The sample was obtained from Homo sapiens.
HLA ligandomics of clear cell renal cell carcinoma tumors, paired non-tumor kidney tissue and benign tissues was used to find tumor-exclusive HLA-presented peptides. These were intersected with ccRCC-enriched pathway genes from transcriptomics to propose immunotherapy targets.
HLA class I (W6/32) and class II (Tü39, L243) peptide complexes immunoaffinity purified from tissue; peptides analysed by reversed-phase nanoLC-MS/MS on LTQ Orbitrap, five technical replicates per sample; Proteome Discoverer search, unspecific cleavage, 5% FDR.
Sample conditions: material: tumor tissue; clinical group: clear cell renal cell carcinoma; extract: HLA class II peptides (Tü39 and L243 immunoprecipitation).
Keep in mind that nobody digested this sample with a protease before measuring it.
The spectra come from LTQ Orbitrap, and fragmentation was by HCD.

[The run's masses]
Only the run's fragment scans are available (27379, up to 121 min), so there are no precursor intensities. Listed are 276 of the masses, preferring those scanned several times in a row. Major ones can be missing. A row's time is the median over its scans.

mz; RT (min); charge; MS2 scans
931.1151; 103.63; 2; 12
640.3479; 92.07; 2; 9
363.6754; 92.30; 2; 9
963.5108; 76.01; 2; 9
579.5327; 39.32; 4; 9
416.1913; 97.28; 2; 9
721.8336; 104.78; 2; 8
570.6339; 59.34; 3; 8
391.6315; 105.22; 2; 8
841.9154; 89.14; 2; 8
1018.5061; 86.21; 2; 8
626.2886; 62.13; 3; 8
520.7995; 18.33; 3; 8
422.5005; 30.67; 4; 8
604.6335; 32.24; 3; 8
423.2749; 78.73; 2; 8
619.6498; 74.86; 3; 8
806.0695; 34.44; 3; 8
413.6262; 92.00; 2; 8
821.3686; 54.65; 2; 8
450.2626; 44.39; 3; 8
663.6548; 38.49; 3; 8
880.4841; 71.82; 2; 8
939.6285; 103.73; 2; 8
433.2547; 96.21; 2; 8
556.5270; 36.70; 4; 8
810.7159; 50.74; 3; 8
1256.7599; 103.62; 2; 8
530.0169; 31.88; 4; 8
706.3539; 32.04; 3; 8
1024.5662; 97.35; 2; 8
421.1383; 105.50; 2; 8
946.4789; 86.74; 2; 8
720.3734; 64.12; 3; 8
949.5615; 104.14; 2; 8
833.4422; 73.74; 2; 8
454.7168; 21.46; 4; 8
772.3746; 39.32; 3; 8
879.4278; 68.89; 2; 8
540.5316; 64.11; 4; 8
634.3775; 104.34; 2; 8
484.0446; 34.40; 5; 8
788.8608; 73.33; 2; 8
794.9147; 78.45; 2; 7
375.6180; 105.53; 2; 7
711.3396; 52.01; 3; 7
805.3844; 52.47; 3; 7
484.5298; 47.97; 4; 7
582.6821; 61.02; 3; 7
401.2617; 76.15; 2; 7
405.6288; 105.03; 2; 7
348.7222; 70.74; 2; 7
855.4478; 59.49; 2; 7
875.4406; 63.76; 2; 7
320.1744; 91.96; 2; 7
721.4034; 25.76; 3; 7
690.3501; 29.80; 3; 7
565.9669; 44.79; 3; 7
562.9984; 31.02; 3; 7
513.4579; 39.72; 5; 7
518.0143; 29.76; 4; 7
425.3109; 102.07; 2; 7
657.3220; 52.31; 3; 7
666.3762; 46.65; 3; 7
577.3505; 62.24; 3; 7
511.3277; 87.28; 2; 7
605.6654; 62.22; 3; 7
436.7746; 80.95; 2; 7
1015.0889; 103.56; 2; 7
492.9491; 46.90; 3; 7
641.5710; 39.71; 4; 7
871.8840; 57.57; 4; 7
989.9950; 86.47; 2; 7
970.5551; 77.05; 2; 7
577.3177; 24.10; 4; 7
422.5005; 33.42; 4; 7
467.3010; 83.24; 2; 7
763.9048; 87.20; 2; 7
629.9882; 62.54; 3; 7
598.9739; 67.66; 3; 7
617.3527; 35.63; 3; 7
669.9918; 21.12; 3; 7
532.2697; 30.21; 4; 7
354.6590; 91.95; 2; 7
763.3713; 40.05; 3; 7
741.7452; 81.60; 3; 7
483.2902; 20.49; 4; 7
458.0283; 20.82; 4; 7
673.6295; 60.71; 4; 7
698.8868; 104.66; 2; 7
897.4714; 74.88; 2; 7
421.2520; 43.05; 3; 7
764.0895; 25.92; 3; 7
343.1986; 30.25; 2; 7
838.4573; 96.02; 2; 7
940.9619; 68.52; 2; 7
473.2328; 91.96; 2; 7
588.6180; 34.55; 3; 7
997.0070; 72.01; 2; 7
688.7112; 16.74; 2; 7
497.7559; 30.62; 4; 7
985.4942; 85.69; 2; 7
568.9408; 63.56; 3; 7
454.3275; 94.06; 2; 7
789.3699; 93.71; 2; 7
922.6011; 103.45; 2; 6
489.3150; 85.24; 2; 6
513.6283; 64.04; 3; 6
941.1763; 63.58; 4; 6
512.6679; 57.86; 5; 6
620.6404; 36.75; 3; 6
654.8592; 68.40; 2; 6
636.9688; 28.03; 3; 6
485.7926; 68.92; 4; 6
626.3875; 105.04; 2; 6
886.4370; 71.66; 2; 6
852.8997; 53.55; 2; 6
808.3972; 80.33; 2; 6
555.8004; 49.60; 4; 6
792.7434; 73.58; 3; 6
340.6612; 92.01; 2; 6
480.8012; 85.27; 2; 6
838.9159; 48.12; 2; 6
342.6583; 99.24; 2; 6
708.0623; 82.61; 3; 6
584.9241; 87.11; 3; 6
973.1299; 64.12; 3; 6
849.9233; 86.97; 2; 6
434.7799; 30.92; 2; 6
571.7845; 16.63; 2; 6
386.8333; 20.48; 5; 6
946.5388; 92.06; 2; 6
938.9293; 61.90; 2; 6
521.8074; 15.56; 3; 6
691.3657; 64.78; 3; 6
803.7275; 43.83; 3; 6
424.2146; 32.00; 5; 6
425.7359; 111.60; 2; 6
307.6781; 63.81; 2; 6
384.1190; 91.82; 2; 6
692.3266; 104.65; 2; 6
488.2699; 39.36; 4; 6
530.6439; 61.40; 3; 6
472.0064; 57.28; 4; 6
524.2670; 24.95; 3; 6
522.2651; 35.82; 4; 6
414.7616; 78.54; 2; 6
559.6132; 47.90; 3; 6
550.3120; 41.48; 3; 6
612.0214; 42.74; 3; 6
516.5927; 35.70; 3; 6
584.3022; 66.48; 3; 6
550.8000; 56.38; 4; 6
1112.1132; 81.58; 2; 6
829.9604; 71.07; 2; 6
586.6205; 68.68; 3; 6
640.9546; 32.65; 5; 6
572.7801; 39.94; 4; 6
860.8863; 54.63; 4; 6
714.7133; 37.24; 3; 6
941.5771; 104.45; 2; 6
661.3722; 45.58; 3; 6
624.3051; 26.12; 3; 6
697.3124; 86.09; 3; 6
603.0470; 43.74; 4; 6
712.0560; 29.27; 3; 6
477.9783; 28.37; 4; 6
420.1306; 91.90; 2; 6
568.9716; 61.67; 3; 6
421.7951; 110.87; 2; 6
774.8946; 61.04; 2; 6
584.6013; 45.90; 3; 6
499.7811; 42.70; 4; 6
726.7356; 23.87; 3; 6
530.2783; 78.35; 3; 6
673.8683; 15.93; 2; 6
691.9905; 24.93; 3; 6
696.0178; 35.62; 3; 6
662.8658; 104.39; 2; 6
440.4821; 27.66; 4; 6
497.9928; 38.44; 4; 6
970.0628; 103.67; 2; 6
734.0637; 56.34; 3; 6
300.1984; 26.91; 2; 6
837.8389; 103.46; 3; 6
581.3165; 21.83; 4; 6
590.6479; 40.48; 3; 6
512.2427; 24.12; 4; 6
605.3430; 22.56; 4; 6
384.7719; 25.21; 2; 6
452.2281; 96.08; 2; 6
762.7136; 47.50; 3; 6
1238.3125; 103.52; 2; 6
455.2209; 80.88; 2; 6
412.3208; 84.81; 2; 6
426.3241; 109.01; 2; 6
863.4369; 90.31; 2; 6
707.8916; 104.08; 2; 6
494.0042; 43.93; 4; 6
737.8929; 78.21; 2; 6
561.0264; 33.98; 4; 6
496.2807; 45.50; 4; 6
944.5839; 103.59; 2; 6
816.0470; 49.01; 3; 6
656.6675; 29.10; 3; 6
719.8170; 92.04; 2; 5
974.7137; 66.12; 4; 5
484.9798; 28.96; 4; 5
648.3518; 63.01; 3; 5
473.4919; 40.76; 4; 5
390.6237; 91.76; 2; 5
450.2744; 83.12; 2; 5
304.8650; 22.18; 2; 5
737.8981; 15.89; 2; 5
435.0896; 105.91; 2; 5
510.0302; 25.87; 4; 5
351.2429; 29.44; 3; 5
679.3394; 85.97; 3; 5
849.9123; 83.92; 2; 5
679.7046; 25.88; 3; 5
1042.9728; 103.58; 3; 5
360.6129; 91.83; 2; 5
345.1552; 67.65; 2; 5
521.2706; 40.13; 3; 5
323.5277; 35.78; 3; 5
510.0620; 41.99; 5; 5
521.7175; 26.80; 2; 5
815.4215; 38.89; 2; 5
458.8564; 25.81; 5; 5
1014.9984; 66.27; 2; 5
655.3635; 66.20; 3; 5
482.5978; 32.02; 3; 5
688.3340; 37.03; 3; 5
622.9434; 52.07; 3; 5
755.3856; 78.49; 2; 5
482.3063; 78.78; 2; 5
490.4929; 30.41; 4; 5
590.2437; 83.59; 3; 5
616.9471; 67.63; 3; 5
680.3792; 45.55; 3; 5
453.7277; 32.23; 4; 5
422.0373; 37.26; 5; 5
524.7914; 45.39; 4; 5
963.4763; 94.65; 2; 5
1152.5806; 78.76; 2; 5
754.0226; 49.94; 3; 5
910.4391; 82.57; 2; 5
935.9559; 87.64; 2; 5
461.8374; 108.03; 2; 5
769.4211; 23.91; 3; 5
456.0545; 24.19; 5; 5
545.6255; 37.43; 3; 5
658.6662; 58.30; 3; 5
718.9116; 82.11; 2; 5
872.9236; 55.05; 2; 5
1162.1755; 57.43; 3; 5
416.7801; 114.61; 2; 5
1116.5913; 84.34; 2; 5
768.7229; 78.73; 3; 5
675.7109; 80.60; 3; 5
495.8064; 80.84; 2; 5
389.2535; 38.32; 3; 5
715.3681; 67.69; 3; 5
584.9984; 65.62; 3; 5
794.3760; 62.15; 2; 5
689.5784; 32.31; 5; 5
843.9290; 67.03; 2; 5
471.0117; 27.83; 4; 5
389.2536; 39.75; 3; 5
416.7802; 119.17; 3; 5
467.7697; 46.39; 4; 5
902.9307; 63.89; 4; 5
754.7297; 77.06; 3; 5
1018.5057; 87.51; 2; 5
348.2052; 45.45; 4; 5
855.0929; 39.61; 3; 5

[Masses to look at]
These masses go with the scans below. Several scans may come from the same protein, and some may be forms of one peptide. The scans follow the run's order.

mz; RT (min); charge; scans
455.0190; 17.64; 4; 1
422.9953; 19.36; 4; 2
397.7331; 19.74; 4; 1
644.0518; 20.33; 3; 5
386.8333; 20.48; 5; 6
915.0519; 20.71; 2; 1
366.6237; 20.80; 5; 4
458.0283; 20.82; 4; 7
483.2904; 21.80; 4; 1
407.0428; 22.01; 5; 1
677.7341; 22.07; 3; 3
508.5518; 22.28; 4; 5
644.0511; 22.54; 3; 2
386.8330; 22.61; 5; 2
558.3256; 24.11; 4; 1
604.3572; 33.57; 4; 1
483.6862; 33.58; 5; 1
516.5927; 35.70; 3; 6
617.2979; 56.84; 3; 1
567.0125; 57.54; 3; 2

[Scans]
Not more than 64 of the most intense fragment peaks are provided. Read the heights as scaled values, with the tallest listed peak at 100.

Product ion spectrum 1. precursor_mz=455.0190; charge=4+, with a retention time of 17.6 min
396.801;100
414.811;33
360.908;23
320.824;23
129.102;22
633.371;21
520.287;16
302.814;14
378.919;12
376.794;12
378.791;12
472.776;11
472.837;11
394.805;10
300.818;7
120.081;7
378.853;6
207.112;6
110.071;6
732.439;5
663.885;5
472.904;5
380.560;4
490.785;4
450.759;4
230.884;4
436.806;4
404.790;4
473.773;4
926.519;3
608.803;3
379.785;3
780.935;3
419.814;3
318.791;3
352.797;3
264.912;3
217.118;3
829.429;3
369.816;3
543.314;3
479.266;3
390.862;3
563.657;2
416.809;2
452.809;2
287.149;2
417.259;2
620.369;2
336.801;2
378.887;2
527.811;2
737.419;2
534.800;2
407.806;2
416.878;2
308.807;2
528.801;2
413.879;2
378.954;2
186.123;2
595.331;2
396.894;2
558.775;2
Peak identities:
y2 +PT	217.118
y4 +FR	520.287
y5 +L	633.371
y6 +V	732.439
y8 +GH	926.519
y9^2+ +K	527.811
y11^2+ +GK	620.369
y12^2+ +S	663.885
y13^2+ +F	737.419
y14^2+ +S	780.935
y15^3+ +K	563.657
b2^2+ +KK	129.102
b10^2+	543.314
b10-17^2+	534.800
parent-17^4+	450.759
internal-LFR	417.259
imm H	110.071
imm F	120.081
Assignment: KKSFSGKKGHVLFRPT - firm, 99%
Protein: Inter-alpha-trypsin inhibitor heavy chain H1 (ITIH1, P19827)

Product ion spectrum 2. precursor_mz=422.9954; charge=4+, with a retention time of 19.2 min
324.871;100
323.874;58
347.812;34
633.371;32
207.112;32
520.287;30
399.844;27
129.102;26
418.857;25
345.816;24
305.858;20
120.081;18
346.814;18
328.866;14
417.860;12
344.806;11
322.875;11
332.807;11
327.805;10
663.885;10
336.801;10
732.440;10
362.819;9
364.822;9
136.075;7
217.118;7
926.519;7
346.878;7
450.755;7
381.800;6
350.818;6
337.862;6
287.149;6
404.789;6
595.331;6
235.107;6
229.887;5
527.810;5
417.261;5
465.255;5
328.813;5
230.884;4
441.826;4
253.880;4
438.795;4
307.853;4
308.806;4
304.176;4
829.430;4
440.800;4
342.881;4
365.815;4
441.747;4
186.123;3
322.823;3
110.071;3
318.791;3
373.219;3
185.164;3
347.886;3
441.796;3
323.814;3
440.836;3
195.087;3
Relative to scan 1, this peptide measures about 128.09 Da lighter. The peaks in common include scan 1's y2, y4, y5, y6, y8, y9^2+ and y12^2+.
Peak identities:
y2 +PT	217.118
y3 +R	373.219
y4 +F	520.287
y5 +L	633.371
y6 +V	732.440
y8 +GH	926.519
y9^2+ +K	527.810
y12^2+ +SGK	663.885
imm H	110.071
imm F	120.081
Assignment: KSFSGKKGHVLFRPT - firm, 99%
Protein: Inter-alpha-trypsin inhibitor heavy chain H1 (ITIH1, P19827)

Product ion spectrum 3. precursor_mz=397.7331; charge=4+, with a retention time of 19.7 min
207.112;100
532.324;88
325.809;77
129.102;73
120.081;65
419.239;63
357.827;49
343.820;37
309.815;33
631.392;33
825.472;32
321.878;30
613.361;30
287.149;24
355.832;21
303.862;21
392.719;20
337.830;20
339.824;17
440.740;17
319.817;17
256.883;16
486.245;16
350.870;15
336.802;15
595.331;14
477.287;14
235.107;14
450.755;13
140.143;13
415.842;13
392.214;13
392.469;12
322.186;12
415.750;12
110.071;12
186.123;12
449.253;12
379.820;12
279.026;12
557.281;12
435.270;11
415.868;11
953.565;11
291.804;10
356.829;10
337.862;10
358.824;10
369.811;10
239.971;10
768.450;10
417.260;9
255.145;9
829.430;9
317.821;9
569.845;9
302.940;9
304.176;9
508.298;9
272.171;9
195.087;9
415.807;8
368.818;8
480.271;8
Relative to scan 2, this peptide measures about 101.05 Da lighter. Shifted by that mass: that scan's y3 to 272.171 (y2 here), y4 to 419.239 (y3 here), y5 to 532.324 (y4 here), y6 to 631.392 (y5 here), y8 to 825.472 (y7 here).
Peak identities:
y2 +RP	272.171
y3 +F	419.239
y4 +L	532.324
y5 +V	631.392
y6 +H	768.450
y7 +G	825.472
y8 +K	953.565
y8^2+	477.287
y10^2+ +GK	569.845
y11^2+ +S	613.361
y2-17	255.145
internal-LFR	417.260
imm H	110.071
imm F	120.081
Assignment: KSFSGKKGHVLFRP - firm, 99%
Protein: Inter-alpha-trypsin inhibitor heavy chain H1 (ITIH1, P19827)

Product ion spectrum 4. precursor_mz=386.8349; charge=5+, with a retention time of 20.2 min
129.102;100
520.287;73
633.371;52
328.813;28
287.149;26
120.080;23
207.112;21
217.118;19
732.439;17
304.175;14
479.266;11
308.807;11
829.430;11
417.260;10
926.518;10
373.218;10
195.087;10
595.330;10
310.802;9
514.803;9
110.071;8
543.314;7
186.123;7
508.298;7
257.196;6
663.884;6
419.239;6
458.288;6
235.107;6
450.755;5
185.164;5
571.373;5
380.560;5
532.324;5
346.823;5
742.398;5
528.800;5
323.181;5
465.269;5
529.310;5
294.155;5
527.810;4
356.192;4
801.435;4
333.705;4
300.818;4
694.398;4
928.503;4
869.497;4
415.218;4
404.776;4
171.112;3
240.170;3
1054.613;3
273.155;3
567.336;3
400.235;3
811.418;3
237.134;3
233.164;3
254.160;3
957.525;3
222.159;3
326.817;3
Against scan 1, the neutral mass is about 113.09 Da heavier. Recurring here: that scan's y2, y4, y5, y6, y8, y9^2+ and y12^2+.
Peak identities:
y2 +PT	217.118
y3 +R	373.218
y4 +F	520.287
y5 +L	633.371
y6 +V	732.439
y7 +H	869.497
y8 +G	926.518
y9 +K	1054.613
y9^2+	527.810
y12^2+ +SGK	663.884
b11^3+	400.235
y3-17	356.192
internal-SGK	273.155
internal-GHV	294.155
internal-KGH	323.181
internal-LFR	417.260
imm H	110.071
imm F	120.080
Assignment: IKKSFSGKKGHVLFRPT - firm, 99%
Protein: Inter-alpha-trypsin inhibitor heavy chain H1 (ITIH1, P19827)

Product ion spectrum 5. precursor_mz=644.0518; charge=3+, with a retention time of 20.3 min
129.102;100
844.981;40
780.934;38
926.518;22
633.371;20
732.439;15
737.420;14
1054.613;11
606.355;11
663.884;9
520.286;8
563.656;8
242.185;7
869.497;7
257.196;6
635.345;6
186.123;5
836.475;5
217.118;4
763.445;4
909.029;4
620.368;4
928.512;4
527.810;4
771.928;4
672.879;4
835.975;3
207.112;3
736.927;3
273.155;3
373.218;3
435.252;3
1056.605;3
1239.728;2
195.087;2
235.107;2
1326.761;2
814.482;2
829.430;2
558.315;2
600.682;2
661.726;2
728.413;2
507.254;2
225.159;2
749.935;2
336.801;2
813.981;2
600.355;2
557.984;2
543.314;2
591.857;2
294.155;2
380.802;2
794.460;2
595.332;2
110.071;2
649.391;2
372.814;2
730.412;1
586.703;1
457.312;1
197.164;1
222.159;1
The same neutral mass as scan 4, at another charge and at about the same time. Recurring here: that scan's y4, y5, y6, y7, y8, y9, y9^2+ and y12^2+.
Peak identities:
y2 +PT	217.118
y3 +R	373.218
y4 +F	520.286
y5 +L	633.371
y6 +V	732.439
y7 +H	869.497
y7^2+	435.252
y8 +G	926.518
y9 +K	1054.613
y9^2+	527.810
y10^2+ +K	591.857
y11 +G	1239.728
y11^2+	620.368
y12 +S	1326.761
y12^2+	663.884
y13^2+ +F	737.420
y14^2+ +S	780.934
y15^2+ +K	844.981
y15^3+	563.656
y16^2+ +K	909.029
y16^3+	606.355
b2 +IK	242.185
b4 +KS	457.312
b12^2+	649.391
y13-18^2+	728.413
y14-18^2+	771.928
y15-18^2+	835.975
y15-17^2+	836.475
b2-17	225.159
internal-GK	186.123
internal-GH	195.087
internal-SF-28	207.112
internal-SF	235.107
internal-KK	257.196
internal-SGK	273.155
internal-GHV	294.155
imm H	110.071
Assignment: IKKSFSGKKGHVLFRPT - firm, 99%
Protein: Inter-alpha-trypsin inhibitor heavy chain H1 (ITIH1, P19827)

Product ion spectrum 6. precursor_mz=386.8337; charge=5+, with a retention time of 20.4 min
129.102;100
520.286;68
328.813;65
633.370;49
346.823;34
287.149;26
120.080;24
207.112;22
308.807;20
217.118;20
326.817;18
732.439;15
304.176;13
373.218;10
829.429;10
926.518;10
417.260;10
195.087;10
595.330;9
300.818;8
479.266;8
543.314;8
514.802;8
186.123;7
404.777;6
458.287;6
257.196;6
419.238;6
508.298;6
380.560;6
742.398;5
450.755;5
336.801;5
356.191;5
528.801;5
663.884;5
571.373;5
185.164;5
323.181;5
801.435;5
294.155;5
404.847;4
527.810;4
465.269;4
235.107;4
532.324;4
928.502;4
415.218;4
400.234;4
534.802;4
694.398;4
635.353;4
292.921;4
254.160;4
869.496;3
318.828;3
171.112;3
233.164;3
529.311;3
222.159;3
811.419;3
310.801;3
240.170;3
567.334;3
Same neutral mass as scan 5, at another charge and at about the same time. The peaks in common include scan 5's y3, y4, y5, y6, y7, y8, y9^2+ and y12^2+.
Peak identities:
y2 +PT	217.118
y3 +R	373.218
y4 +F	520.286
y5 +L	633.370
y6 +V	732.439
y7 +H	869.496
y8 +G	926.518
y9^2+ +K	527.810
y12^2+ +SGK	663.884
b11^3+	400.234
y3-17	356.191
internal-GHV	294.155
internal-KGH	323.181
internal-LFR	417.260
imm F	120.080
Assignment: IKKSFSGKKGHVLFRPT - firm, 99%
Protein: Inter-alpha-trypsin inhibitor heavy chain H1 (ITIH1, P19827)

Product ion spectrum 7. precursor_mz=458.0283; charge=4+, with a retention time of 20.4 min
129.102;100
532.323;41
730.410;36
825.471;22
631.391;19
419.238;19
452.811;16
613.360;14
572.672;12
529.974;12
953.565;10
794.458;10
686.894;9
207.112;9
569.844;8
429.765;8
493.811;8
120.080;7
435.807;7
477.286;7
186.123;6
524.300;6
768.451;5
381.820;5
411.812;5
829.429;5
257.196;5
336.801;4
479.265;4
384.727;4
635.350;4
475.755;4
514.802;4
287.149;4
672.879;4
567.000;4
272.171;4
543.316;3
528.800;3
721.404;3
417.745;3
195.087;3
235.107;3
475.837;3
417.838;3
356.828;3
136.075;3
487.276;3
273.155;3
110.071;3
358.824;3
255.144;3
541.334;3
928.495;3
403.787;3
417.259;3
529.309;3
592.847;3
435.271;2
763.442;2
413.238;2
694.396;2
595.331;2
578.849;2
Relative to scan 6, the neutral mass is about 101.05 Da lighter. Shifted by that mass: scan 6's y3 to 272.171 (y2 here), y4 to 419.238 (y3 here), y5 to 532.323 (y4 here), y6 to 631.391 (y5 here), y7 to 768.451 (y6 here).
Peak identities:
y2 +RP	272.171
y3 +F	419.238
y4 +L	532.323
y5 +V	631.391
y6 +H	768.451
y6^2+	384.727
y7 +G	825.471
y7^2+	413.238
y8 +K	953.565
y8^2+	477.286
y9^2+ +K	541.334
y10^2+ +G	569.844
y11^2+ +S	613.360
y12^2+ +F	686.894
y13^2+ +S	730.410
y13^3+	487.276
y14^2+ +K	794.458
y14^3+	529.974
y15^3+ +K	572.672
y2-17	255.144
y13-18^2+	721.404
b8-18^2+	429.765
b9-18^2+	493.811
internal-GK	186.123
internal-GH	195.087
internal-SF-28	207.112
internal-SF	235.107
internal-KK	257.196
internal-SGK	273.155
internal-LFR	417.259
imm H	110.071
imm F	120.080
Assignment: IKKSFSGKKGHVLFRP - firm, 99%
Protein: Inter-alpha-trypsin inhibitor heavy chain H1 (ITIH1, P19827)

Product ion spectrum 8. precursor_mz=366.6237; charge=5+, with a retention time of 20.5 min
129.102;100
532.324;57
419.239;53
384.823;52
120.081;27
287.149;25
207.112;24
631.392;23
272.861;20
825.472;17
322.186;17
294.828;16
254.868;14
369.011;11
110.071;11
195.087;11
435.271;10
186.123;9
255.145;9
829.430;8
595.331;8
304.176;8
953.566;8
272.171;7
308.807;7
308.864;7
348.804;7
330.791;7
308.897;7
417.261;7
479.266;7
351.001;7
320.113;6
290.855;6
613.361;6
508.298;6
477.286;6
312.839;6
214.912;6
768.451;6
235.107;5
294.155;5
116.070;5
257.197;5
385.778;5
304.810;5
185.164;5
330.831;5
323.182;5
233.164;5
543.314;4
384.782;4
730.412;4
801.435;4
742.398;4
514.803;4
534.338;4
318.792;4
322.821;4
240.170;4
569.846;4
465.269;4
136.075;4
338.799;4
Same neutral mass as scan 7, at another charge and at about the same time. Recurring here: that scan's y5, y6, y7, y8, y8^2+, y10^2+, y11^2+ and y13^2+.
Peak identities:
y1 +P	116.070
y2 +R	272.171
y3 +F	419.239
y4 +L	532.324
y5 +V	631.392
y6 +H	768.451
y7 +G	825.472
y8 +K	953.566
y8^2+	477.286
y10^2+ +GK	569.846
y11^2+ +S	613.361
y13^2+ +SF	730.412
y2-17	255.145
internal-GHV	294.155
internal-KGH	323.182
internal-LFR	417.261
imm H	110.071
imm F	120.081
Assignment: IKKSFSGKKGHVLFRP - firm, 99%
Protein: Inter-alpha-trypsin inhibitor heavy chain H1 (ITIH1, P19827)

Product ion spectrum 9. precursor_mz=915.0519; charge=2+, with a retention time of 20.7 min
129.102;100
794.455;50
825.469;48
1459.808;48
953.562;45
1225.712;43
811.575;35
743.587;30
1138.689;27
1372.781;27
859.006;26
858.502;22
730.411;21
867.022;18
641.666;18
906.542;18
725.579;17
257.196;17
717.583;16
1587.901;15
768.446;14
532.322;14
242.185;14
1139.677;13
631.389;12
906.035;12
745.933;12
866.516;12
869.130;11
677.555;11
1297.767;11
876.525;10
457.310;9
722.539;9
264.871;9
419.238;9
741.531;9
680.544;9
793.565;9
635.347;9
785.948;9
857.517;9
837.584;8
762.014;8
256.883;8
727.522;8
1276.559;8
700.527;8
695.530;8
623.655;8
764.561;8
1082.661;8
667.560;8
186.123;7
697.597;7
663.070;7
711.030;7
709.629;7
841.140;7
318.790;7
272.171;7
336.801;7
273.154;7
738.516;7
Same neutral mass as scan 7, at another charge and at about the same time. The peaks in common include scan 7's y3, y4, y5, y6, y7, y8, y13^2+ and y14^2+.
Peak identities:
y2 +RP	272.171
y3 +F	419.238
y4 +L	532.322
y5 +V	631.389
y6 +H	768.446
y7 +G	825.469
y8 +K	953.562
y11 +SGK	1225.712
y12 +F	1372.781
y13 +S	1459.808
y13^2+	730.411
y14 +K	1587.901
y14^2+	794.455
y15^2+ +K	858.502
b2 +IK	242.185
b4 +KS	457.310
b8	876.525
b12	1297.767
b15^2+ +LFR	857.517
y14-17^2+	785.948
parent-18^2+	906.035
internal-GK	186.123
internal-KK	257.196
internal-SGK	273.154
y15^2+ isotope	859.006
parent-18^2+ isotope	906.542
Assignment: IKKSFSGKKGHVLFRP - firm, 99%
Protein: Inter-alpha-trypsin inhibitor heavy chain H1 (ITIH1, P19827)

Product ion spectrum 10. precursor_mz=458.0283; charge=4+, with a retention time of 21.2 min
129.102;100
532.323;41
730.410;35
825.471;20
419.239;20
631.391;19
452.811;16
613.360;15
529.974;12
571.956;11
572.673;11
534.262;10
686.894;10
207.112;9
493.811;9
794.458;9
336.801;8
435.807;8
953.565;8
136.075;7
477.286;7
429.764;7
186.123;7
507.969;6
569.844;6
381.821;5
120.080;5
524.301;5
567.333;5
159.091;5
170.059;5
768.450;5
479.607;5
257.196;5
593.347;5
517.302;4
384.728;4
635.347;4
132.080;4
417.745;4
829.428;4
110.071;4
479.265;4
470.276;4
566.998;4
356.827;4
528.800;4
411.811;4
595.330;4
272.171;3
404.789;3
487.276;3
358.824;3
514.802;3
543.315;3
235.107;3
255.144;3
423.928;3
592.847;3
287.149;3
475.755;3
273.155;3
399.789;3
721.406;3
The same precursor as scan 7. Recurring here: scan 7's y10^2+, y11^2+, y12^2+, y13^2+, y13^3+, y14^2+, y14^3+ and y15^3+.
Peak identities:
y2 +RP	272.171
y3 +F	419.239
y4 +L	532.323
y5 +V	631.391
y6 +H	768.450
y6^2+	384.728
y7 +G	825.471
y8 +K	953.565
y8^2+	477.286
y10^2+ +GK	569.844
y11^2+ +S	613.360
y12^2+ +F	686.894
y13^2+ +S	730.410
y13^3+	487.276
y14^2+ +K	794.458
y14^3+	529.974
y15^3+ +K	572.673
y2-17	255.144
y13-18^2+	721.406
b8-18^2+	429.764
b9-18^2+	493.811
internal-GK	186.123
internal-SF-28	207.112
internal-SF	235.107
internal-KK	257.196
internal-SGK	273.155
imm H	110.071
imm F	120.080
Assignment: IKKSFSGKKGHVLFRP - firm, 99%
Protein: Inter-alpha-trypsin inhibitor heavy chain H1 (ITIH1, P19827)

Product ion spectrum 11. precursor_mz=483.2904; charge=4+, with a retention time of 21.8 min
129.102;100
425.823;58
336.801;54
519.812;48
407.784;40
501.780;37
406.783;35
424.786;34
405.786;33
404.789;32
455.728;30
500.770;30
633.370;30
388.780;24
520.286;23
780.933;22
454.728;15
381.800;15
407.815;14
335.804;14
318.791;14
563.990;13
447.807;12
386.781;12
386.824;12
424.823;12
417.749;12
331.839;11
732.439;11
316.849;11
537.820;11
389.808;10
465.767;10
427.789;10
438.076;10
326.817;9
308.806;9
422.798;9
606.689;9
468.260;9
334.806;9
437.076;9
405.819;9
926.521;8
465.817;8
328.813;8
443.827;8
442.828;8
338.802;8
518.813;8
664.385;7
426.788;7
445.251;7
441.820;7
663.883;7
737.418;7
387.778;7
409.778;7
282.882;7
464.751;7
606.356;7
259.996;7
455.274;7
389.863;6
Same neutral mass as scan 6, in a different charge state. The peaks in common include scan 6's y4, y5, y6, y8 and y12^2+.
Peak identities:
y4	520.286
y5 +L	633.370
y6 +V	732.439
y8 +GH	926.521
y12^2+	663.883
y13^2+ +F	737.418
y14^2+ +S	780.933
y16^3+ +KK	606.356
y16^3+ isotope	606.689
y12^2+ isotope	664.385
Assignment: IKKSFSGKKGHVLFRPT - good, 90%
Protein: Inter-alpha-trypsin inhibitor heavy chain H1 (ITIH1, P19827)

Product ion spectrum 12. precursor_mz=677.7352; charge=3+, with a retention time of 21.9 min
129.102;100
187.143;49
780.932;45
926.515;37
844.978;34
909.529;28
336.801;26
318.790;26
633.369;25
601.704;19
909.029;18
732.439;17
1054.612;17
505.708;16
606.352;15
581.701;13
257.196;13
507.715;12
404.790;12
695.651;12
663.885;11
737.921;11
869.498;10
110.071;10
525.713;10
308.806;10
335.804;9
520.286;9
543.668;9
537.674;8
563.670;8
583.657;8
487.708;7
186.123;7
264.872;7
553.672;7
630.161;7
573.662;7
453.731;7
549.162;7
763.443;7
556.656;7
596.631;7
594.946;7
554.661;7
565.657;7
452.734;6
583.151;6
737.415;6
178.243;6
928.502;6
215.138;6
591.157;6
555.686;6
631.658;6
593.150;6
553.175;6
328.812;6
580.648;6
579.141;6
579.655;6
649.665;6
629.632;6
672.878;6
Against scan 4, this peptide measures about 101.05 Da heavier. The peaks in common include that scan's y4, y5, y6, y7, y8, y9 and y12^2+.
Peak identities:
y4	520.286
y5 +L	633.369
y6 +V	732.439
y7 +H	869.498
y8 +G	926.515
y9 +K	1054.612
y12^2+ +SGK	663.885
y13^2+ +F	737.415
y14^2+ +S	780.932
y15^2+ +K	844.978
y16^2+ +K	909.029
y16^3+	606.352
b2 +TI	215.138
a2	187.143
imm H	110.071
y13^2+ isotope	737.921
y16^2+ isotope	909.529
Assignment: TIKKSFSGKKGHVLFRPT - firm, 99%
Protein: Inter-alpha-trypsin inhibitor heavy chain H1 (ITIH1, P19827)

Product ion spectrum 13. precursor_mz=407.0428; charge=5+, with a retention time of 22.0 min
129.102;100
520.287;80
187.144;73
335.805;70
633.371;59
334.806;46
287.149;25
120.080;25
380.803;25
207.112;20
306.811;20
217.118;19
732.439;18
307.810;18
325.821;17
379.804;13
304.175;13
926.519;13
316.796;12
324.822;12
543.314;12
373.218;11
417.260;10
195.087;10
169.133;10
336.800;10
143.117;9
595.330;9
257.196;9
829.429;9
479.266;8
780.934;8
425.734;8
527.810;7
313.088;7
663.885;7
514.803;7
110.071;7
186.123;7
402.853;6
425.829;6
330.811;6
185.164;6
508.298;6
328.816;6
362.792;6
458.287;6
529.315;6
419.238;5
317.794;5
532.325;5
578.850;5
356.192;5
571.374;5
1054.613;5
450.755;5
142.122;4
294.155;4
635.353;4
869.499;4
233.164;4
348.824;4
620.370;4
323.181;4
Same neutral mass as scan 12, in a different charge state and at about the same time. The peaks in common include that scan's y4, y5, y6, y7, y8, y9, y12^2+ and y14^2+.
Peak identities:
y2 +PT	217.118
y3 +R	373.218
y4 +F	520.287
y5 +L	633.371
y6 +V	732.439
y7 +H	869.499
y8 +G	926.519
y9 +K	1054.613
y9^2+	527.810
y11^2+ +GK	620.370
y12^2+ +S	663.885
y14^2+ +SF	780.934
y3-17	356.192
a2	187.144
internal-GHV	294.155
internal-KGH	323.181
internal-LFR	417.260
imm H	110.071
imm F	120.080
Assignment: TIKKSFSGKKGHVLFRPT - firm, 99%
Protein: Inter-alpha-trypsin inhibitor heavy chain H1 (ITIH1, P19827)

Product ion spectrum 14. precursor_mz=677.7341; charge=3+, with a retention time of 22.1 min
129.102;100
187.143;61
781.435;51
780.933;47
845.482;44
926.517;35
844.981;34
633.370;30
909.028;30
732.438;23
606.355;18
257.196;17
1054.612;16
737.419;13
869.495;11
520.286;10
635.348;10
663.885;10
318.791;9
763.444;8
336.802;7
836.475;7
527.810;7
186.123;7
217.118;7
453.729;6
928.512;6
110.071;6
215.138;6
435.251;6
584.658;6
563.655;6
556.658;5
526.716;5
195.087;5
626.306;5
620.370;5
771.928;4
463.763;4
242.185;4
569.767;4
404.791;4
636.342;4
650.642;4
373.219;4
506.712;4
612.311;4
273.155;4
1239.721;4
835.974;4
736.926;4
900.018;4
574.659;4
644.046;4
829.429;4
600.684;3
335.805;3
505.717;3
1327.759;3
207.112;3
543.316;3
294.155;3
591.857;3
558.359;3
Same neutral mass as scan 13, in a different charge state and at about the same time. The peaks in common include scan 13's y6, y7, y8, y9, y9^2+, y11^2+, y12^2+ and y14^2+.
Peak identities:
y2 +PT	217.118
y3 +R	373.219
y4 +F	520.286
y5 +L	633.370
y6 +V	732.438
y7 +H	869.495
y7^2+	435.251
y8 +G	926.517
y8^2+	463.763
y9 +K	1054.612
y9^2+	527.810
y10^2+ +K	591.857
y11 +G	1239.721
y11^2+	620.370
y12^2+ +S	663.885
y13^2+ +F	737.419
y14^2+ +S	780.933
y15^2+ +K	844.981
y15^3+	563.655
y16^2+ +K	909.028
y16^3+	606.355
y17^3+ +I	644.046
b2 +TI	215.138
b5 +KKS	558.359
y14-18^2+	771.928
y15-18^2+	835.974
y15-17^2+	836.475
y16-18^2+	900.018
a2	187.143
internal-GK	186.123
internal-GH	195.087
internal-IK	242.185
internal-KK	257.196
internal-SGK	273.155
internal-GHV	294.155
imm H	110.071
y14^2+ isotope	781.435
y15^2+ isotope	845.482
Assignment: TIKKSFSGKKGHVLFRPT - firm, 99%
Protein: Inter-alpha-trypsin inhibitor heavy chain H1 (ITIH1, P19827)

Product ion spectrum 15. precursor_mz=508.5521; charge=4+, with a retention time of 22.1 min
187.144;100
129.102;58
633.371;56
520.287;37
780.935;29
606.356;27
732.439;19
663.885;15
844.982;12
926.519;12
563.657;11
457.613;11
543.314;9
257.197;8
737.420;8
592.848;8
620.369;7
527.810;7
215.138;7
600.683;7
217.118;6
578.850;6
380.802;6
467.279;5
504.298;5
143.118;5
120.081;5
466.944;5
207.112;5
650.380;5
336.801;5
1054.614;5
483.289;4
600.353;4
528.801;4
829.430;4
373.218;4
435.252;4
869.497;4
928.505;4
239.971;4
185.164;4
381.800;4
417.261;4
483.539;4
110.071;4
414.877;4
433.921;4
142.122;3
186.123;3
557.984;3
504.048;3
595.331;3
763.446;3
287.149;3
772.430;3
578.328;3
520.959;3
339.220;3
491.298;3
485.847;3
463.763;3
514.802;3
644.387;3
Same neutral mass as scan 14, at another charge and at about the same time. Recurring here: scan 14's y9^2+, y11^2+, y12^2+, y13^2+, y14^2+, y15^2+, y15^3+ and y16^3+.
Peak identities:
y2 +PT	217.118
y3 +R	373.218
y4 +F	520.287
y5 +L	633.371
y6 +V	732.439
y7 +H	869.497
y7^2+	435.252
y8 +G	926.519
y8^2+	463.763
y9 +K	1054.614
y9^2+	527.810
y11^2+ +GK	620.369
y12^2+ +S	663.885
y13^2+ +F	737.420
y14^2+ +S	780.935
y14^3+	520.959
y15^2+ +K	844.982
y15^3+	563.657
y16^3+ +K	606.356
y17^4+ +I	483.289
b2 +TI	215.138
b12^2+	650.380
b12^3+	433.921
b13^3+ +V	466.944
a2	187.144
parent-18^4+	504.048
parent-17^4+	504.298
internal-GK	186.123
internal-KK	257.197
internal-LFR	417.261
internal-KKSF	491.298
imm H	110.071
imm F	120.081
b13^3+ isotope	467.279
y17^4+ isotope	483.539
Assignment: TIKKSFSGKKGHVLFRPT - firm, 99%
Protein: Inter-alpha-trypsin inhibitor heavy chain H1 (ITIH1, P19827)

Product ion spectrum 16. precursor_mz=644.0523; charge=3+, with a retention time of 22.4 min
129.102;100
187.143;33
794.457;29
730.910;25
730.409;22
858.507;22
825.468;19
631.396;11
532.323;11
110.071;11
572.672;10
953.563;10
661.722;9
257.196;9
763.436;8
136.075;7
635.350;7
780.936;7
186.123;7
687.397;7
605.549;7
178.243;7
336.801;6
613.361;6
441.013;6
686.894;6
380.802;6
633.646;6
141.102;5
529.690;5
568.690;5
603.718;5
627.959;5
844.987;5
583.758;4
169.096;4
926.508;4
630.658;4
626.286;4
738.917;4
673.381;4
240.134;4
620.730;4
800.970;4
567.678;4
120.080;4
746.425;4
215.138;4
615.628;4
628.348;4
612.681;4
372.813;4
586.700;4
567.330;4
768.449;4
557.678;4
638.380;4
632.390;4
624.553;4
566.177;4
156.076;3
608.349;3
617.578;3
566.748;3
Relative to scan 13, the neutral mass is about 101.04 Da lighter. Moved by the same mass: that scan's y5 to 532.323 (y4 here), y6 to 631.396 (y5 here), y7 to 768.449 (y6 here), y8 to 825.468 (y7 here), y9 to 953.563 (y8 here).
Peak identities:
y4	532.323
y5 +V	631.396
y6 +H	768.449
y7 +G	825.468
y8 +K	953.563
y11^2+ +SGK	613.361
y12^2+ +F	686.894
y13^2+ +S	730.409
y14^2+ +K	794.457
y15^2+ +K	858.507
y15^3+	572.672
b2 +TI	215.138
a2	187.143
imm H	110.071
imm F	120.080
y12^2+ isotope	687.397
y13^2+ isotope	730.910
Assignment: TIKKSFSGKKGHVLFRP - firm, 99%
Protein: Inter-alpha-trypsin inhibitor heavy chain H1 (ITIH1, P19827)

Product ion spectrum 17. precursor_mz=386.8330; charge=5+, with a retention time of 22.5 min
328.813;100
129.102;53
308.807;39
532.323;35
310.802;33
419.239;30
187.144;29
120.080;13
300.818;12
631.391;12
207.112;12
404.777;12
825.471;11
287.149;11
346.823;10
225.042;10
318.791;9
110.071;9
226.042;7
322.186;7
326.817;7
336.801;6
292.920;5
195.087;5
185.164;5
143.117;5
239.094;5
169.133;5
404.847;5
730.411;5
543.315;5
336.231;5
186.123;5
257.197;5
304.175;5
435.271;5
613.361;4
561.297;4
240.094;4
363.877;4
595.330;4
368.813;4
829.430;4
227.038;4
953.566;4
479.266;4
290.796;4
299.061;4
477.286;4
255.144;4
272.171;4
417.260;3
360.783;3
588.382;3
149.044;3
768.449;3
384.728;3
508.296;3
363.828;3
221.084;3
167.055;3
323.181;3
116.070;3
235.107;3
The same neutral mass as scan 16, in a different charge state and at about the same time. The peaks in common include scan 16's y4, y5, y6, y7, y8, y11^2+ and y13^2+.
Peak identities:
y1 +P	116.070
y2 +R	272.171
y3 +F	419.239
y4 +L	532.323
y5 +V	631.391
y6 +H	768.449
y6^2+	384.728
y7 +G	825.471
y8 +K	953.566
y8^2+	477.286
y11^2+ +SGK	613.361
y13^2+ +SF	730.411
y2-17	255.144
a2	187.144
internal-KGH	323.181
internal-LFR	417.260
imm H	110.071
imm F	120.080
Assignment: TIKKSFSGKKGHVLFRP - firm, 99%
Protein: Inter-alpha-trypsin inhibitor heavy chain H1 (ITIH1, P19827)

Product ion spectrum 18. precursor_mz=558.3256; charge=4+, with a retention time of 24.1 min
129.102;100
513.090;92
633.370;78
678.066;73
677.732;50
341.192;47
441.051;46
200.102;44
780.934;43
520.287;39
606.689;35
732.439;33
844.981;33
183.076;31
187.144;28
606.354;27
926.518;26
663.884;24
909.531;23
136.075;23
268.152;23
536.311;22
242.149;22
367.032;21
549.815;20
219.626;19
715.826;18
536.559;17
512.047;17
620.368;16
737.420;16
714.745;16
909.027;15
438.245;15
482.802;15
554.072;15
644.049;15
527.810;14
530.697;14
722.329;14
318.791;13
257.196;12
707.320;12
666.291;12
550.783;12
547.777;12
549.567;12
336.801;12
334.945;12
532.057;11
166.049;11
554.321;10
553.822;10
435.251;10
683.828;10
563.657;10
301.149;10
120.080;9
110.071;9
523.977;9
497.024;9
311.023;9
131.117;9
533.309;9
Compared with scan 12, the neutral mass is about 199.09 Da heavier. Recurring here: scan 12's y6, y8, y12^2+, y13^2+, y14^2+, y15^2+, y16^2+ and y16^3+.
Peak identities:
y4	520.287
y5 +L	633.370
y6 +V	732.439
y7^2+ +H	435.251
y8 +G	926.518
y9^2+ +K	527.810
y11^2+ +GK	620.368
y12^2+ +S	663.884
y13^2+ +F	737.420
y14^2+ +S	780.934
y15^2+ +K	844.981
y15^3+	563.657
y16^2+ +K	909.027
y16^3+	606.354
y17^3+ +I	644.049
y18^3+ +T	677.732
b2 +AQ	200.102
b3 +T	301.149
b15^3+	533.309
b2-17	183.076
parent-18^4+	553.822
parent-17^4+	554.072
imm H	110.071
imm F	120.080
parent-17^4+ isotope	554.321
y16^3+ isotope	606.689
y18^3+ isotope	678.066
y16^2+ isotope	909.531
Assignment: AQTIKKSFSGKKGHVLFRPT - firm, 99%
Protein: Inter-alpha-trypsin inhibitor heavy chain H1 (ITIH1, P19827)

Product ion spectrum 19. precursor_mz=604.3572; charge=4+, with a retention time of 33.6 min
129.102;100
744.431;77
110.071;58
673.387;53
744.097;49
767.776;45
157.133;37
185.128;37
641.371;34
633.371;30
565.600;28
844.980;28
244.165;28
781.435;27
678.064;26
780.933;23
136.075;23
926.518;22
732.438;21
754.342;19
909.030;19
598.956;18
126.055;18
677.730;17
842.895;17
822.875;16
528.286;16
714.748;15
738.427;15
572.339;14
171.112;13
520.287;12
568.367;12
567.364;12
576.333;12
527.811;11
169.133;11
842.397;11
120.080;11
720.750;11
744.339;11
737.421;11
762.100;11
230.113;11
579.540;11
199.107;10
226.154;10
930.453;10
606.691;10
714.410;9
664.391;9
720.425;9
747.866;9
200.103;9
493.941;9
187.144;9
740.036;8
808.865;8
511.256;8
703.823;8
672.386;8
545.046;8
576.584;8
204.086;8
Relative to scan 18, this peptide measures about 184.13 Da heavier. The peaks in common include scan 18's y6, y8, y9^2+, y13^2+, y14^2+, y15^2+, y16^2+ and y18^3+.
Peak identities:
y4	520.287
y5 +L	633.371
y6 +V	732.438
y8 +GH	926.518
y9^2+ +K	527.811
y13^2+	737.421
y14^2+ +S	780.933
y15^2+ +K	844.980
y16^2+ +K	909.030
y18^3+ +TI	677.730
y19^3+ +Q	720.425
y20^3+ +A	744.097
y21^3+ +A	767.776
b2 +LA	185.128
y2-18	199.107
b13-17^2+	672.386
a2	157.133
imm H	110.071
imm F	120.080
y18^3+ isotope	678.064
y20^3+ isotope	744.431
y14^2+ isotope	781.435
Assignment: LAAQTIKKSFSGKKGHVLFRPT - firm, 99%
Protein: Inter-alpha-trypsin inhibitor heavy chain H1 (ITIH1, P19827)

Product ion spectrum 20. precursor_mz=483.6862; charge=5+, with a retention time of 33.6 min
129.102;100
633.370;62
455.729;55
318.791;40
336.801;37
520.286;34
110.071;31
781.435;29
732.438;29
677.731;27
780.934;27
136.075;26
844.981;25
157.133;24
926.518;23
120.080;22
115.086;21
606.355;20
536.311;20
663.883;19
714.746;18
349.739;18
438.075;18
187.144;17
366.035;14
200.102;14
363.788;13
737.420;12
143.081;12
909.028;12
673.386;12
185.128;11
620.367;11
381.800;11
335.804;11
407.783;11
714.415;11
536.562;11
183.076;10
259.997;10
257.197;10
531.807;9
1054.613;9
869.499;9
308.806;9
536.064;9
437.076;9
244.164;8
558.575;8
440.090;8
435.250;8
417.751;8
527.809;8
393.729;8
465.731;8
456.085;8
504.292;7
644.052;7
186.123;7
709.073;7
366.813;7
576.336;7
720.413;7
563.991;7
The same neutral mass as scan 19, at another charge and at about the same time. Shared peaks include scan 19's y8, y9^2+, y13^2+, y14^2+, y15^2+, y16^2+, y18^3+ and y19^3+.
Peak identities:
y4	520.286
y5 +L	633.370
y6 +V	732.438
y7 +H	869.499
y7^2+	435.250
y8 +G	926.518
y9 +K	1054.613
y9^2+	527.809
y11^2+ +GK	620.367
y12^2+ +S	663.883
y13^2+ +F	737.420
y14^2+ +S	780.934
y15^2+ +K	844.981
y16^2+ +K	909.028
y16^3+	606.355
y17^3+ +I	644.052
y18^3+ +T	677.731
y19^3+ +Q	720.413
b2 +LA	185.128
b10-17^2+	536.311
a2	157.133
internal-AA-28	115.086
internal-AA	143.081
internal-GK	186.123
internal-AQ	200.102
internal-KK	257.197
imm H	110.071
imm F	120.080
y14^2+ isotope	781.435
Assignment: LAAQTIKKSFSGKKGHVLFRPT - firm, 99%
Protein: Inter-alpha-trypsin inhibitor heavy chain H1 (ITIH1, P19827)

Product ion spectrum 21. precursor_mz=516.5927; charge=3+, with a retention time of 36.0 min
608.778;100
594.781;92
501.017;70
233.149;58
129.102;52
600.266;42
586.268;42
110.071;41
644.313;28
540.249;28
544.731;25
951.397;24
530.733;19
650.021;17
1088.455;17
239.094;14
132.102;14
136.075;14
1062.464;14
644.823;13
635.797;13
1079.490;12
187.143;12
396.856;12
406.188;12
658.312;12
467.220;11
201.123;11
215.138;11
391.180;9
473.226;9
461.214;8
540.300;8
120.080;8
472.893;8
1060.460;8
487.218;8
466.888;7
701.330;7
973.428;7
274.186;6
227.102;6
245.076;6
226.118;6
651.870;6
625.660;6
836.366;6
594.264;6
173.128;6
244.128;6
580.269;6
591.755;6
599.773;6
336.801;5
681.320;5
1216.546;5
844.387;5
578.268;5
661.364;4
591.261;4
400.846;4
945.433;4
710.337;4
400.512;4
Peak identities: nothing assigned
Assignment: not identified

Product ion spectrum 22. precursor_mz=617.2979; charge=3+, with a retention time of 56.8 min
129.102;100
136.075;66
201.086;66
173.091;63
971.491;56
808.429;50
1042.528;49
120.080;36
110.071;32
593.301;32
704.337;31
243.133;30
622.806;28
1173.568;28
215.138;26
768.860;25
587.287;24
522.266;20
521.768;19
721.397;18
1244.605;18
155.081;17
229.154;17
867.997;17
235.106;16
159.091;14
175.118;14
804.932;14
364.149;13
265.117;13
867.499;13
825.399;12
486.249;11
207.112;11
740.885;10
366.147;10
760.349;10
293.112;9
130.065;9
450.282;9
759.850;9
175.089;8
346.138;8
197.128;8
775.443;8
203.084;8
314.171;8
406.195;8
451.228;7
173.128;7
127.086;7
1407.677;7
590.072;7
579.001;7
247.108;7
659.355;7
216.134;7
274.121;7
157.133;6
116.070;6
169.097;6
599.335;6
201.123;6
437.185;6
Peak identities:
y1 +R	175.118
y3 +FE	451.228
y4 +A	522.266
y5 +A	593.301
y6 +K	721.397
y7 +S	808.429
y8 +Y	971.491
y8^2+	486.249
y9 +A	1042.528
y9^2+	521.768
y10 +M	1173.568
y10^2+	587.287
y11 +A	1244.605
y11^2+	622.806
y12 +Y	1407.677
y12^2+	704.337
y13^2+ +E	768.860
y14^2+ +I	825.399
b2 +AE	201.086
b3 +I	314.171
y13-18^2+	759.850
y13-17^2+	760.349
a2	173.091
internal-AM-28	175.089
internal-AM	203.084
internal-YA-28	207.112
internal-EI-28	215.138
internal-SK	216.134
internal-YA	235.106
internal-EI	243.133
internal-EY-28	265.117
internal-AMA	274.121
internal-EY	293.112
internal-EYA-18	346.138
internal-EYA	364.149
internal-YAM	366.147
internal-IEY	406.195
internal-YAMA	437.185
imm F	120.080
imm Y	136.075
Assignment: AEIEYAMAYSKAAFER - firm, 99%
Protein: Myeloid-derived growth factor (MYDGF, Q969H8)

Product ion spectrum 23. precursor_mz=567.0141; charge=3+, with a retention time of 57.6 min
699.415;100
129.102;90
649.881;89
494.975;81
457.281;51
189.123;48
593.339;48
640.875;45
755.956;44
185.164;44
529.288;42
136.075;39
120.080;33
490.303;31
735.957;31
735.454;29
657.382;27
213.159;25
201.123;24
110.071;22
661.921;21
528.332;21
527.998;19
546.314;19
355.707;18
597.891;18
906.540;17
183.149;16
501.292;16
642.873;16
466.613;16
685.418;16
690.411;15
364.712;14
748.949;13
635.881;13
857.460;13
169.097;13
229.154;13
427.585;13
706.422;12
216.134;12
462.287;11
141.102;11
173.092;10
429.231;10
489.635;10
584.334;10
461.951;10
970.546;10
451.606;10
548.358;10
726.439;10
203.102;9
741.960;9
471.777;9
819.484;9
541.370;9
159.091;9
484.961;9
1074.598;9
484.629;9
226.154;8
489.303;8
Peak identities:
y2 +VA	189.123
b5	529.288
b6 +K	657.382
b7^2+ +A	364.712
b8 +E	857.460
b8^2+	429.231
b9 +L	970.546
b11^2+ +SK	593.339
b12^2+ +L	649.881
b13^2+ +V	699.415
b14^2+ +I	755.956
b7-18^2+	355.707
b11-18^2+	584.334
b12-18^2+	640.875
b13-18^2+	690.411
a5	501.292
imm F	120.080
Assignment: RPGAFKAELSKLVIVA - firm, 99%
Protein: Myeloid-derived growth factor (MYDGF, Q969H8)

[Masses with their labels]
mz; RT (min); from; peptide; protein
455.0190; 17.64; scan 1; KKSFSGKKGHVLFRPT; ITIH1
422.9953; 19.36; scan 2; KSFSGKKGHVLFRPT; ITIH1
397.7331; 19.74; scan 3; KSFSGKKGHVLFRP; ITIH1
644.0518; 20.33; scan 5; IKKSFSGKKGHVLFRPT; ITIH1
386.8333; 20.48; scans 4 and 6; IKKSFSGKKGHVLFRPT; ITIH1
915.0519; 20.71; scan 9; IKKSFSGKKGHVLFRP; ITIH1
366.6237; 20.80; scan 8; IKKSFSGKKGHVLFRP; ITIH1
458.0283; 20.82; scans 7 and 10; IKKSFSGKKGHVLFRP; ITIH1
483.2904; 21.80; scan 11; IKKSFSGKKGHVLFRPT; ITIH1
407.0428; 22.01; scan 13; TIKKSFSGKKGHVLFRPT; ITIH1
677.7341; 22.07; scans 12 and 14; TIKKSFSGKKGHVLFRPT; ITIH1
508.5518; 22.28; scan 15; TIKKSFSGKKGHVLFRPT; ITIH1
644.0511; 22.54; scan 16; TIKKSFSGKKGHVLFRP; ITIH1
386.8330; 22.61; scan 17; TIKKSFSGKKGHVLFRP; ITIH1
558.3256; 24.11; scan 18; AQTIKKSFSGKKGHVLFRPT; ITIH1
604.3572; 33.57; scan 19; LAAQTIKKSFSGKKGHVLFRPT; ITIH1
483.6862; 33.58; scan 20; LAAQTIKKSFSGKKGHVLFRPT; ITIH1
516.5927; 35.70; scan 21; not assigned; -
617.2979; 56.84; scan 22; AEIEYAMAYSKAAFER; MYDGF
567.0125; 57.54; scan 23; RPGAFKAELSKLVIVA; MYDGF

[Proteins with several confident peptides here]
- Scans 1, 2, 3, 4, 5, 6, 7, 8, 9, 10, 11, 12, 13, 14, 15, 16, 17, 18, 19 and 20: 9 peptides of Inter-alpha-trypsin inhibitor heavy chain H1 (ITIH1, P19827). These scans cover residues 216-237 of its 911 residues.
- Scans 22 and 23: 2 peptides of Myeloid-derived growth factor (MYDGF, Q969H8). These scans cover residues 115-130 and 151-166 of its 173 residues.